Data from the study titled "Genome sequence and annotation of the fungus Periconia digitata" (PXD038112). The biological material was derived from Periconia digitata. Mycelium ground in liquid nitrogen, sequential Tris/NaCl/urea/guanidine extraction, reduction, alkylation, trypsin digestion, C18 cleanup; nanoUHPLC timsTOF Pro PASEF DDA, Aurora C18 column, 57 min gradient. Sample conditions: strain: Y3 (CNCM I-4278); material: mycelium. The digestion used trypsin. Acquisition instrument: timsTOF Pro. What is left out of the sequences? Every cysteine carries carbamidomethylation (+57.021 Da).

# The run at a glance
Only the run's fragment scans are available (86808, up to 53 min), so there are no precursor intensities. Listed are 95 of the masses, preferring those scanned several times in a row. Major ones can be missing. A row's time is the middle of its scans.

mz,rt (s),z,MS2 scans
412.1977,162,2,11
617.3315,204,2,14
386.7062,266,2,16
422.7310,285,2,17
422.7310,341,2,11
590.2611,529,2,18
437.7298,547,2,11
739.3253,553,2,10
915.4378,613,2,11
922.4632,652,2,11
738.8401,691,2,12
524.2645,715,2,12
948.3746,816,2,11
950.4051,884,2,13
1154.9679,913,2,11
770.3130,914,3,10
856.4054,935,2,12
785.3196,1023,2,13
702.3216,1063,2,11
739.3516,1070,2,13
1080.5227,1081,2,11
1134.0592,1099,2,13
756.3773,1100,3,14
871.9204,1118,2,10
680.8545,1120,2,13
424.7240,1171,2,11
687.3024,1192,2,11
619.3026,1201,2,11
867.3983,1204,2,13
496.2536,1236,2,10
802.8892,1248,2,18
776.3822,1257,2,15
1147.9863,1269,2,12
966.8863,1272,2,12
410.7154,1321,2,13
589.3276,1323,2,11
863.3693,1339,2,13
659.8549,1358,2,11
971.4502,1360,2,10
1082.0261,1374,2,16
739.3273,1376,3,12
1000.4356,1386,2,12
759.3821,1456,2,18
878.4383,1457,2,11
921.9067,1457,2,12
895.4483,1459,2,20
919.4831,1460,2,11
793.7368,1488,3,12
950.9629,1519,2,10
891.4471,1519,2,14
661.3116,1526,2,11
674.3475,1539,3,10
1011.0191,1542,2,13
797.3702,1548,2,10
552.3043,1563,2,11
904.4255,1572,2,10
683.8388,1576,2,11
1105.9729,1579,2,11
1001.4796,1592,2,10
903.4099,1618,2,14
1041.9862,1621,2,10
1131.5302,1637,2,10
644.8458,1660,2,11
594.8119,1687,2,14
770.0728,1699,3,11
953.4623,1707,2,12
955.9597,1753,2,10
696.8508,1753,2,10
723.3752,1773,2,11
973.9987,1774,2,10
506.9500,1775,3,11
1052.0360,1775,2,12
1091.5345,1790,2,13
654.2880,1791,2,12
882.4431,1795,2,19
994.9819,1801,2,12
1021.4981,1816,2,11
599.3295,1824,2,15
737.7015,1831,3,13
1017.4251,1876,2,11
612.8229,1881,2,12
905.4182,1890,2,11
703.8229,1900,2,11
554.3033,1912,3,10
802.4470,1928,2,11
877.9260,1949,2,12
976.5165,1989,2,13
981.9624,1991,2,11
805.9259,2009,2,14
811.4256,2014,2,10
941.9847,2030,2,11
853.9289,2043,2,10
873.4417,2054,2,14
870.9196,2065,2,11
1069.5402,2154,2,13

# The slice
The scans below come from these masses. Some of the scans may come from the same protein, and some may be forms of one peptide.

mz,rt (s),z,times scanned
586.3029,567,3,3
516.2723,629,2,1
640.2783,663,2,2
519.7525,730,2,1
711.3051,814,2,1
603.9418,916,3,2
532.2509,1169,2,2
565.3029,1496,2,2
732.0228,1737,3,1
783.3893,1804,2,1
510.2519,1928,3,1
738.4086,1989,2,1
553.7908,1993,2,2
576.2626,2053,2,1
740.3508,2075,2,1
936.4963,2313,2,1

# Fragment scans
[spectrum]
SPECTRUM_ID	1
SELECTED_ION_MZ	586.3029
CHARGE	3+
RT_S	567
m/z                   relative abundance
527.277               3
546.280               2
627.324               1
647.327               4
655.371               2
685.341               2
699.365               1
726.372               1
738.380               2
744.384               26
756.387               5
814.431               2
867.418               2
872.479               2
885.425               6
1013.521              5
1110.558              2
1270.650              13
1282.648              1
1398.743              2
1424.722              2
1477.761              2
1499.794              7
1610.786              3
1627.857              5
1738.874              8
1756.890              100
Peak annotations: 546.280 [y6] | 647.327 [y7 +T] | 744.384 [y8 +P] | 872.479 [y9 +K] | 1270.650 [y13] | 1398.743 [y14 +K] | 1499.794 [y15 +T] | 1627.857 [y17 +GA] | 814.431 [y17^2] | 685.341 [b7] | 756.387 [b8 +A] | 885.425 [b9 +E] | 1013.521 [b10 +K] | 1110.558 [b11 +P] | 1282.648 [b13 +TA] | 1424.722 [b15 +AA] | 1610.786 [b17 +AD] | 726.372 [y8-H2O] | 627.324 [y13-NH3^2] | 738.380 [b8-H2O] | 867.418 [b9-H2O] | 1477.761 [b16-H2O] | 1756.890 [precursor] | 527.277 [internal-PTAEK]
Best candidate: [Acetyl]-SGATKPTAEKPTAAAADK
Estimated confidence: 0.99
Source protein: 26S proteasome complex subunit SEM1 (PDIGIT_LOCUS638, A0A9W4U1R8)

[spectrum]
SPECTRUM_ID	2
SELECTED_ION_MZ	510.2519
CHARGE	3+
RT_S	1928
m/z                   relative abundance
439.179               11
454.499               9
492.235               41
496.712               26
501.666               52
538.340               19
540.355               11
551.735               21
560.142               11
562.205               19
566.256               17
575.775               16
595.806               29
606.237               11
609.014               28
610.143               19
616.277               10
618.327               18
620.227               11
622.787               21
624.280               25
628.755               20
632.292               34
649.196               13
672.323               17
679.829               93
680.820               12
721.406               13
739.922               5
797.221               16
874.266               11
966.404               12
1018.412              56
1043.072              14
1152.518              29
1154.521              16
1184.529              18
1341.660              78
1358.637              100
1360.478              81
Peak annotations: -
Best candidate: no reliable match

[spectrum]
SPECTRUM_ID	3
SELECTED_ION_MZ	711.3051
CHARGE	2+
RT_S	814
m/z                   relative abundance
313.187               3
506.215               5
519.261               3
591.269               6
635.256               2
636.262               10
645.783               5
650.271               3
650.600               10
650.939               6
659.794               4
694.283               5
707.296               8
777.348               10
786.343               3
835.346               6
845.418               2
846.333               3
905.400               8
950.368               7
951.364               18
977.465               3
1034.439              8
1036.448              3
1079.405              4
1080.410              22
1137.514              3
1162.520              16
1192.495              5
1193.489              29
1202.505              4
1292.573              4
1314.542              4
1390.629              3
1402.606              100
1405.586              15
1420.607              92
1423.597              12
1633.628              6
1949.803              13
Peak annotations: 591.269 [y5] | 777.348 [y6 +W] | 905.400 [y7 +Q] | 1034.439 [y8 +E] | 1162.520 [y9 +Q] | 645.783 [y10^2 +Q]
Best candidate: MQQEQWETEGR
Estimated confidence: 0.90
Source protein: Uncharacterized protein (PDIGIT_LOCUS6140, A0A9W4UCZ9)

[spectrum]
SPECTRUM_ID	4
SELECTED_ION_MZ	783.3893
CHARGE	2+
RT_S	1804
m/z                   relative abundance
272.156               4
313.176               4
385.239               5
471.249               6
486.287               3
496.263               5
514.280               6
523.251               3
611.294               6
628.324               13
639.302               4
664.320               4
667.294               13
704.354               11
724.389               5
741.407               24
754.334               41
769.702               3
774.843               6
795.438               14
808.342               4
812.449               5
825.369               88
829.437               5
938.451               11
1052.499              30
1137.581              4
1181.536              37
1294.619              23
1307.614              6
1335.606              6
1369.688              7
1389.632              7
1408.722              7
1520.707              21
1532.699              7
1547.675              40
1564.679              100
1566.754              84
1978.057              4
Peak annotations: 523.251 [y4] | 667.294 [y6 +GS] | 754.334 [y7 +S] | 825.369 [y8 +A] | 938.451 [y9 +I] | 1052.499 [y10 +N] | 1181.536 [y11 +E] | 1294.619 [y12 +L] | 704.354 [y13^2 +I] | 272.156 [b3 +SAI] | 385.239 [b4 +L] | 514.280 [b5 +E] | 628.324 [b6 +N] | 741.407 [b7 +I] | 812.449 [b8 +A] | 808.342 [y8-NH3] | 639.302 [y12-NH3^2] | 611.294 [b6-NH3] | 724.389 [b7-NH3] | 795.438 [b8-NH3] | 486.287 [a5]
Best candidate: SAILENIASGSNFDK
Estimated confidence: 0.99
Source protein: Calcineurin subunit B (PDIGIT_LOCUS9626, A0A9W4ULN4)

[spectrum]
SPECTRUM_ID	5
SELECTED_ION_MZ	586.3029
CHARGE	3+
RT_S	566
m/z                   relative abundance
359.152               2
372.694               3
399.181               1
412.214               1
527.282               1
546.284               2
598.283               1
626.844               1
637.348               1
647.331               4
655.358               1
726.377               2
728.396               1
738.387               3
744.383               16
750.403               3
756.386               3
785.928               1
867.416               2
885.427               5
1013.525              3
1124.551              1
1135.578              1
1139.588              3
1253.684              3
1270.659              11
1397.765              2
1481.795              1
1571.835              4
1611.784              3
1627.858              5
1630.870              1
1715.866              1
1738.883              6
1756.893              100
The same precursor as scan 1 and at about the same time. The peaks in common include that scan's b8, b9, b10, y6, y7, y8, y13 and y17.
Peak annotations: 546.284 [y6] | 647.331 [y7 +T] | 744.383 [y8 +P] | 372.694 [y8^2] | 1270.659 [y13] | 750.403 [y15^2 +TK] | 785.928 [y16^2 +A] | 1627.858 [y17 +G] | 359.152 [b4] | 756.386 [b8] | 885.427 [b9 +E] | 1013.525 [b10 +K] | 726.377 [y8-H2O] | 1481.795 [y15-H2O] | 738.387 [b8-H2O] | 867.416 [b9-H2O] | 1756.893 [precursor] | 412.214 [internal-PTAAA] | 527.282 [internal-PTAEK]
Best candidate: [Acetyl]-SGATKPTAEKPTAAAADK
Estimated confidence: 0.99
Source protein: 26S proteasome complex subunit SEM1 (PDIGIT_LOCUS638, A0A9W4U1R8)

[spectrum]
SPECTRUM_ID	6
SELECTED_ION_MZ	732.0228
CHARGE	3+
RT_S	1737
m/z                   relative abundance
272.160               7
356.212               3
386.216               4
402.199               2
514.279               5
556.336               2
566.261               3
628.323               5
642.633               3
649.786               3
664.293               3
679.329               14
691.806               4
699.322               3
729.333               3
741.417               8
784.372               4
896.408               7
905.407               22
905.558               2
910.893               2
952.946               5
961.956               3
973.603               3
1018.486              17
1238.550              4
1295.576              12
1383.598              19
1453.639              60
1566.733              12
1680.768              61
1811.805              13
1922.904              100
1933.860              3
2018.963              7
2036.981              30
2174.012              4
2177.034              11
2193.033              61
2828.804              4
Against scan 4, this peptide measures about 628.28 Da heavier. The peaks in common include that scan's b3, b5, b6 and b7. Moved by the same mass: that scan's y6 to 1295.576 (y11 here), y8 to 1453.639 (y13 here), y9 to 1566.733 (y14 here), y10 to 1680.768 (y15 here), y12 to 1922.904 (y17 here).
Peak annotations: 1238.550 [y10] | 1295.576 [y11 +G] | 691.806 [y12^2 +S] | 1453.639 [y13 +A] | 1566.733 [y14 +I] | 1680.768 [y15 +N] | 905.407 [y16^2 +E] | 1922.904 [y17 +L] | 961.956 [y17^2] | 1018.486 [y18^2 +I] | 679.329 [y18^3] | 272.160 [b3 +SAI] | 514.279 [b5 +LE] | 628.323 [b6 +N] | 741.417 [b7 +I] | 896.408 [y16-H2O^2] | 952.946 [y17-H2O^2] | 2018.963 [y18-NH3] | 356.212 [internal-ILE]
Best candidate: SAILENIASGSNFDKEEVDR
Estimated confidence: 0.90
Source protein: Calcineurin subunit B (PDIGIT_LOCUS9626, A0A9W4ULN4)

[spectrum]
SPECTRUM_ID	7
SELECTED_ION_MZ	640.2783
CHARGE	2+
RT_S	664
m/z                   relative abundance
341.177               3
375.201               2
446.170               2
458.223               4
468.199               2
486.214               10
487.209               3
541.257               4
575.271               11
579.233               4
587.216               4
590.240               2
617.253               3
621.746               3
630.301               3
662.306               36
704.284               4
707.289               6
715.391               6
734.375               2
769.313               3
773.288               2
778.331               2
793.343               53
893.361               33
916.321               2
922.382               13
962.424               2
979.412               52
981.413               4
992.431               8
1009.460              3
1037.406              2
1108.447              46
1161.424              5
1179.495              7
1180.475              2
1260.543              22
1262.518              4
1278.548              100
Peak annotations: 579.233 [y5] | 707.289 [y7 +GA] | 893.361 [y9 +GE] | 992.431 [y10 +V]
Best candidate: EGTVGEGAMGEDK
Estimated confidence: 0.90
Source protein: NADH dehydrogenase [ubiquinone] 1 alpha subcomplex assembly factor 3 (PDIGIT_LOCUS10965, A0A9W4XMX8)

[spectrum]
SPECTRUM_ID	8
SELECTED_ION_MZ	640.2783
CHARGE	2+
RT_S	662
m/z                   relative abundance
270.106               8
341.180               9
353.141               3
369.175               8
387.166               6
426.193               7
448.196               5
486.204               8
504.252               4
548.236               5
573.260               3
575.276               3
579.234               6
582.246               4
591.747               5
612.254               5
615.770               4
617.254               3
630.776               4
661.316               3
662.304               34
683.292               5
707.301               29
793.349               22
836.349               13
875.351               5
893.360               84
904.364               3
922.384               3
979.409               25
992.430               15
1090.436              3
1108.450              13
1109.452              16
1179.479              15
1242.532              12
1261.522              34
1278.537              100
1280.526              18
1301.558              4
The same precursor as scan 7 and at about the same time. The peaks in common include that scan's y5, y7, y9 and y10.
Peak annotations: 448.196 [y4] | 579.234 [y5 +M] | 707.301 [y7 +GA] | 836.349 [y8 +E] | 893.360 [y9 +G] | 992.430 [y10 +V] | 573.260 [b6] | 875.351 [y9-H2O] | 270.106 [b3-H2O] | 369.175 [b4-H2O] | 426.193 [b5-H2O] | 612.254 [b7-H2O] | 683.292 [b8-H2O]
Best candidate: EGTVGEGAMGEDK
Estimated confidence: 0.99
Source protein: NADH dehydrogenase [ubiquinone] 1 alpha subcomplex assembly factor 3 (PDIGIT_LOCUS10965, A0A9W4XMX8)

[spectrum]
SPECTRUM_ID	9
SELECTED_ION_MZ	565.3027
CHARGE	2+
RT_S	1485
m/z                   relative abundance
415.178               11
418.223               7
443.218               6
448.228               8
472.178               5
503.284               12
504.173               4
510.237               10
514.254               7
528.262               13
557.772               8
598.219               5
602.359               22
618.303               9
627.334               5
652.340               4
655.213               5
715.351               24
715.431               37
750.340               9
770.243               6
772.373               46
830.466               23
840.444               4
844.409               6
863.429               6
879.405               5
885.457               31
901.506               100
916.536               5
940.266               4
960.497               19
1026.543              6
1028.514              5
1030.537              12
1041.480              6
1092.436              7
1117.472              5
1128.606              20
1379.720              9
Peak annotations: 503.284 [y4] | 602.359 [y5 +V] | 715.431 [y6 +L] | 830.466 [y7 +D] | 901.506 [y8 +A] | 1030.537 [y9 +E] | 415.178 [b4] | 528.262 [b5 +L] | 627.334 [b6 +V]
Best candidate: VEADLVSQIR
Estimated confidence: 0.90
Source protein: Vacuolar protein sorting-associated protein 51 homolog (PDIGIT_LOCUS12194, A0A9W4UN70)

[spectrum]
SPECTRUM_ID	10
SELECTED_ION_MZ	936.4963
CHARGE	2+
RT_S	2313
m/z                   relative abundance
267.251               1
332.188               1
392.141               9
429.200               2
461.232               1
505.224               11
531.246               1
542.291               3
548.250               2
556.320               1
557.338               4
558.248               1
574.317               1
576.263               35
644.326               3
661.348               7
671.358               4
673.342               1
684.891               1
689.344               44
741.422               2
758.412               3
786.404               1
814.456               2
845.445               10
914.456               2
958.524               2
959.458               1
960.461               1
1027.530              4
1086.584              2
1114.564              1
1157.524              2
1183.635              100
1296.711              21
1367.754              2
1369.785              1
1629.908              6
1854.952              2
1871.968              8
Peak annotations: 557.338 [y5] | 758.412 [y7 +SN] | 845.445 [y8 +S] | 958.524 [y9 +I] | 1086.584 [y10 +Q] | 1183.635 [y11 +P] | 1296.711 [y12 +L] | 1367.754 [y13 +A] | 814.456 [y15^2 +FL] | 392.141 [b3 +DEF] | 505.224 [b4 +L] | 576.263 [b5 +A] | 689.344 [b6 +L] | 786.404 [b7 +P] | 914.456 [b8 +Q] | 1027.530 [b9 +I] | 1114.564 [b10 +S] | 558.248 [b5-H2O] | 661.348 [a6] | 1871.968 [precursor]
Best candidate: DEFLALPQISSNPLATR
Estimated confidence: 0.99
Source protein: Calcineurin subunit B (PDIGIT_LOCUS9626, A0A9W4ULN4)

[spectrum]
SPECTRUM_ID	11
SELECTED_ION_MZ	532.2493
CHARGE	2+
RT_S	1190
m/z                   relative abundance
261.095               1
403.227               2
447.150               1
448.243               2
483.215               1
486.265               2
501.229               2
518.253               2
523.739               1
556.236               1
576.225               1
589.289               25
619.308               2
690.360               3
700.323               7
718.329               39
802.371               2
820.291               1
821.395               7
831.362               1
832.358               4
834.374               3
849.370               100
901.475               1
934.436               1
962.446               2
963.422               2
Peak annotations: 403.227 [y3 +LDR] | 518.253 [y4 +D] | 589.289 [y5 +A] | 718.329 [y6 +E] | 849.370 [y7 +M] | 962.446 [y8 +I] | 501.229 [y4-NH3] | 700.323 [y6-H2O] | 831.362 [y7-H2O] | 523.739 [precursor-NH3^2] | 447.150 [internal-MEAD]
Best candidate: TIMEADLDR
Estimated confidence: 0.99
Source protein: Calcineurin subunit B (PDIGIT_LOCUS9626, A0A9W4ULN4)

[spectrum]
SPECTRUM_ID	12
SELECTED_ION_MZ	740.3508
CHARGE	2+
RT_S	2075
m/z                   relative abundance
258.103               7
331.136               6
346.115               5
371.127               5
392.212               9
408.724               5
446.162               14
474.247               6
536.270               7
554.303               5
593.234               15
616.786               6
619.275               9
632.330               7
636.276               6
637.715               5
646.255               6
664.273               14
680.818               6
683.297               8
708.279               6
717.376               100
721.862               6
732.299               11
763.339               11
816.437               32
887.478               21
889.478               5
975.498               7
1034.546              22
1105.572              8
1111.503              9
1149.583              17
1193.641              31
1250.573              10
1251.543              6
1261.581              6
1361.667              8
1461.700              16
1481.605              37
Peak annotations: 392.212 [y4] | 717.376 [y7 +PLD] | 816.437 [y8 +V] | 408.724 [y8^2] | 887.478 [y9 +A] | 1034.546 [y10 +F] | 1149.583 [y11 +D] | 331.136 [b3 +GSW] | 446.162 [b4 +D] | 593.234 [b5 +F] | 664.273 [b6 +A] | 763.339 [b7 +V] | 646.255 [b6-H2O] | 636.276 [a6]
Best candidate: GSWDFAVPLDSSAK
Estimated confidence: 0.90
Source protein: Uncharacterized protein (PDIGIT_LOCUS6140, A0A9W4UCZ9)

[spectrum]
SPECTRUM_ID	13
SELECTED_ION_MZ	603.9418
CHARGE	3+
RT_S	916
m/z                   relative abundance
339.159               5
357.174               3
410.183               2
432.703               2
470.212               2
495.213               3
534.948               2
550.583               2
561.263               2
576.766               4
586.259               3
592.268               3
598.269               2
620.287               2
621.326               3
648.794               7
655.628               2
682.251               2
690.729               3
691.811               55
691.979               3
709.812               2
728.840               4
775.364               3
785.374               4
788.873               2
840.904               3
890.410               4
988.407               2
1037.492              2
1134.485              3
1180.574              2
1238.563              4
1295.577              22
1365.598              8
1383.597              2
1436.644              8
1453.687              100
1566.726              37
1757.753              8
Relative to scan 6, the neutral mass is about 384.24 Da lighter. The peaks in common include that scan's y10, y11, y12^2 and y14. Moved by the same mass: scan 6's b7 to 357.174 (b3 here).
Peak annotations: 890.410 [y7] | 1037.492 [y8 +F] | 1238.563 [y10 +SN] | 1295.577 [y11 +G] | 691.811 [y12^2 +S] | 1566.726 [y14 +IA] | 840.904 [y15^2 +N] | 357.174 [b3 +ENI] | 1134.485 [y9-NH3] | 1365.598 [y12-NH3] | 1436.644 [y13-NH3] | 775.364 [y14-NH3^2] | 598.269 [precursor-NH3^3]
Best candidate: ENIASGSNFDKEEVDR
Estimated confidence: 0.99
Source protein: Calcineurin subunit B (PDIGIT_LOCUS9626, A0A9W4ULN4)

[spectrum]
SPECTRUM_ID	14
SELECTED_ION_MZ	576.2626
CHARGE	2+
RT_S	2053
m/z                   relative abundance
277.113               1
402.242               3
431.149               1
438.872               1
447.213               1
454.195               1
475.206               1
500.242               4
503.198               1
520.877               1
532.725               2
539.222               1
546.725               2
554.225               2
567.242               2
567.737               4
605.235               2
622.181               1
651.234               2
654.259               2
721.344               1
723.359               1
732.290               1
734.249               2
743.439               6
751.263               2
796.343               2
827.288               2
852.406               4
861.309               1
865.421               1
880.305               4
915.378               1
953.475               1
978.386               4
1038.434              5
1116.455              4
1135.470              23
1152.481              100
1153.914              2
Peak annotations: -
Best candidate: no confident match

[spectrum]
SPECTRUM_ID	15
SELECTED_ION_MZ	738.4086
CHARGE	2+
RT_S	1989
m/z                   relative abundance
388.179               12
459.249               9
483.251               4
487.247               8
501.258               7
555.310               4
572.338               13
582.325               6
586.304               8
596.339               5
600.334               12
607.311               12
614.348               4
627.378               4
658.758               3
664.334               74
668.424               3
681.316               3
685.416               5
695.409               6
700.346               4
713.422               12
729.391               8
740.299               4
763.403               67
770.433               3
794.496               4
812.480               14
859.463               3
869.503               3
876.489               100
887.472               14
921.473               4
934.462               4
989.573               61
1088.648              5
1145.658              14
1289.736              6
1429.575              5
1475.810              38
Peak annotations: 607.311 [y5] | 664.334 [y6 +G] | 763.403 [y7 +V] | 876.489 [y8 +L] | 989.573 [y9 +I] | 1088.648 [y10 +V] | 1145.658 [y11 +G] | 388.179 [b5] | 487.247 [b6 +V] | 600.334 [b7 +I] | 713.422 [b8 +L] | 812.480 [b9 +V] | 869.503 [b10 +G] | 859.463 [y8-NH3] | 582.325 [b7-H2O] | 695.409 [b8-H2O] | 459.249 [a6] | 572.338 [a7] | 685.416 [a8] | 1475.810 [precursor]
Best candidate: VSGSGVILVGGEVFR
Estimated confidence: 0.99
Source protein: NADH dehydrogenase [ubiquinone] 1 alpha subcomplex assembly factor 3 (PDIGIT_LOCUS10965, A0A9W4XMX8)

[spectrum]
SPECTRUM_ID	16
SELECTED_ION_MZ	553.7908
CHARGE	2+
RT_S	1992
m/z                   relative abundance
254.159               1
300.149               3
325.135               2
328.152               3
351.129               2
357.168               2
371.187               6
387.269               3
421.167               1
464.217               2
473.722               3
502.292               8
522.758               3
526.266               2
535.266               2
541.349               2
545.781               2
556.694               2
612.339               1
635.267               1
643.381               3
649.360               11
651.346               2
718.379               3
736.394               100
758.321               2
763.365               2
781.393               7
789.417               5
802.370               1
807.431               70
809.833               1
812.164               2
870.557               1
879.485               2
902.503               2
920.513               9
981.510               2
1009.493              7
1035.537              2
Peak annotations: 387.269 [y3 +VLR] | 502.292 [y4 +D] | 649.360 [y5 +F] | 736.394 [y6 +S] | 807.431 [y7 +A] | 920.513 [y8 +L] | 1035.537 [y9 +D] | 300.149 [b3 +ADL] | 371.187 [b4 +A] | 718.379 [y6-H2O] | 789.417 [y7-H2O] | 902.503 [y8-H2O] | 421.167 [internal-ASFD]
Best candidate: ADLASFDVLR
Estimated confidence: 0.99
Source protein: NADH dehydrogenase [ubiquinone] 1 alpha subcomplex assembly factor 3 (PDIGIT_LOCUS10965, A0A9W4XMX8)

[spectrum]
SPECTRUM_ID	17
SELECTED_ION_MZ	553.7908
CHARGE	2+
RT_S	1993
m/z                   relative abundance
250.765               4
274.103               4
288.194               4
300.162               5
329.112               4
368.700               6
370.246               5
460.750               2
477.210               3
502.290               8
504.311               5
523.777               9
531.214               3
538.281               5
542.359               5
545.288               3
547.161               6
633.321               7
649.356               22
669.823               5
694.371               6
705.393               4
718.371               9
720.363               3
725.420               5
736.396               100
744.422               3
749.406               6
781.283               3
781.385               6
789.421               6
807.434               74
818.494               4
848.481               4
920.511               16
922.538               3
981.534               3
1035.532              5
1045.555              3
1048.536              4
The same precursor as scan 16 and at about the same time. Recurring here: scan 16's y4, y5, y6, y7, y8 and y9.
Peak annotations: 502.290 [y4] | 649.356 [y5 +F] | 736.396 [y6 +S] | 368.700 [y6^2] | 807.434 [y7 +A] | 920.511 [y8 +L] | 460.750 [y8^2] | 1035.532 [y9 +D] | 370.246 [y3-NH3] | 718.371 [y6-H2O] | 789.421 [y7-H2O] | 545.288 [precursor-NH3^2]
Best candidate: ADLASFDVLR
Estimated confidence: 0.99
Source protein: NADH dehydrogenase [ubiquinone] 1 alpha subcomplex assembly factor 3 (PDIGIT_LOCUS10965, A0A9W4XMX8)

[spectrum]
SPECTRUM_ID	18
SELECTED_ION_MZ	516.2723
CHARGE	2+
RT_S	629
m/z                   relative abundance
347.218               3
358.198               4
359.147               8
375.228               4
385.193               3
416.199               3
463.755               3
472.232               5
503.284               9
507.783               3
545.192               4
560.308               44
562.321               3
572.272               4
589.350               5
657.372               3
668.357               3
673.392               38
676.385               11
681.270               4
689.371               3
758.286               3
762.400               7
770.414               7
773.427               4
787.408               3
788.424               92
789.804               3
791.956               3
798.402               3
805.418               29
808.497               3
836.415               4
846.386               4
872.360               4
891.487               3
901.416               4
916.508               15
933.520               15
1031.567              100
Peak annotations: 375.228 [y3 +LSR] | 503.284 [y4 +Q] | 560.308 [y5 +G] | 673.392 [y6 +L] | 788.424 [y7 +D] | 916.508 [y8 +K] | 359.147 [b3 +DKD] | 472.232 [b4 +L] | 770.414 [b7 +GQL] | 358.198 [y3-NH3]
Best candidate: DKDLGQLSR
Estimated confidence: 0.99
Source protein: Casein kinase substrate phosphoprotein PP28 domain-containing protein (PDIGIT_LOCUS12188, A0A9W4XP18)

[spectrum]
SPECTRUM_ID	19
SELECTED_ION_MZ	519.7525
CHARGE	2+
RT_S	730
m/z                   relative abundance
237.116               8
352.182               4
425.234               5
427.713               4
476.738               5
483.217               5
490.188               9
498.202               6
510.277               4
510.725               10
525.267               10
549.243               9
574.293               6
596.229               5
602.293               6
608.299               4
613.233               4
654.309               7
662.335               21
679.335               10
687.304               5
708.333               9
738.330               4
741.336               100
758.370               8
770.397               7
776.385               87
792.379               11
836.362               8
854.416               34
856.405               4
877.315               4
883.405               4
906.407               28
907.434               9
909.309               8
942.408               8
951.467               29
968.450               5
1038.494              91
Peak annotations: 525.267 [y5] | 654.309 [y6 +E] | 741.336 [y7 +S] | 854.416 [y8 +I] | 427.713 [y8^2] | 951.467 [y9 +P]
Best candidate: SPISEAGSYK
Estimated confidence: 0.99
Source protein: Uncharacterized protein (PDIGIT_LOCUS6140, A0A9W4UCZ9)

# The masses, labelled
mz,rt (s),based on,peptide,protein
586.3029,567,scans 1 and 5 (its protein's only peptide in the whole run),[Acetyl]-SGATKPTAEKPTAAAADK,26S proteasome complex subunit SEM1 (A0A9W4U1R8) (rests on one peptide)
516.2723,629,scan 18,DKDLGQLSR,Casein kinase substrate phosphoprotein PP28 domain-containing protein (A0A9W4XP18)
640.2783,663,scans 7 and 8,EGTVGEGAMGEDK,NADH dehydrogenase [ubiquinone] 1 alpha subcomplex assembly factor 3 (A0A9W4XMX8)
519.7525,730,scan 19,SPISEAGSYK,Uncharacterized protein (A0A9W4UCZ9)
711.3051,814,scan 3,MQQEQWETEGR,Uncharacterized protein (A0A9W4UCZ9)
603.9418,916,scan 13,ENIASGSNFDKEEVDR,Calcineurin subunit B (A0A9W4ULN4)
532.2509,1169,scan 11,TIMEADLDR,Calcineurin subunit B (A0A9W4ULN4)
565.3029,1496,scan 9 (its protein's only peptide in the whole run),VEADLVSQIR,Vacuolar protein sorting-associated protein 51 homolog (A0A9W4UN70) (rests on one peptide)
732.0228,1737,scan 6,SAILENIASGSNFDKEEVDR,Calcineurin subunit B (A0A9W4ULN4)
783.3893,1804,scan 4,SAILENIASGSNFDK,Calcineurin subunit B (A0A9W4ULN4)
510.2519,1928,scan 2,unassigned,-
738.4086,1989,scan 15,VSGSGVILVGGEVFR,NADH dehydrogenase [ubiquinone] 1 alpha subcomplex assembly factor 3 (A0A9W4XMX8)
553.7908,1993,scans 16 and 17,ADLASFDVLR,NADH dehydrogenase [ubiquinone] 1 alpha subcomplex assembly factor 3 (A0A9W4XMX8)
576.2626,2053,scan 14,unassigned,-
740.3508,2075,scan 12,GSWDFAVPLDSSAK,Uncharacterized protein (A0A9W4UCZ9)
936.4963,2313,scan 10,DEFLALPQISSNPLATR,Calcineurin subunit B (A0A9W4ULN4)

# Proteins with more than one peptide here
- Scans 3, 12 and 19: 3 peptides of Uncharacterized protein (PDIGIT_LOCUS6140, A0A9W4UCZ9). These scans cover residues 39-52, 461-471 and 531-540 of its 593 residues.
- Scans 4, 6, 10, 11 and 13: 5 peptides of Calcineurin subunit B (PDIGIT_LOCUS9626, A0A9W4ULN4). These scans cover residues 6-25, 44-60 and 139-147 of its 174 residues.
- Scans 7, 8, 15, 16 and 17: 3 peptides of NADH dehydrogenase [ubiquinone] 1 alpha subcomplex assembly factor 3 (PDIGIT_LOCUS10965, A0A9W4XMX8). These scans cover residues 83-92, 117-131 and 142-154 of its 249 residues.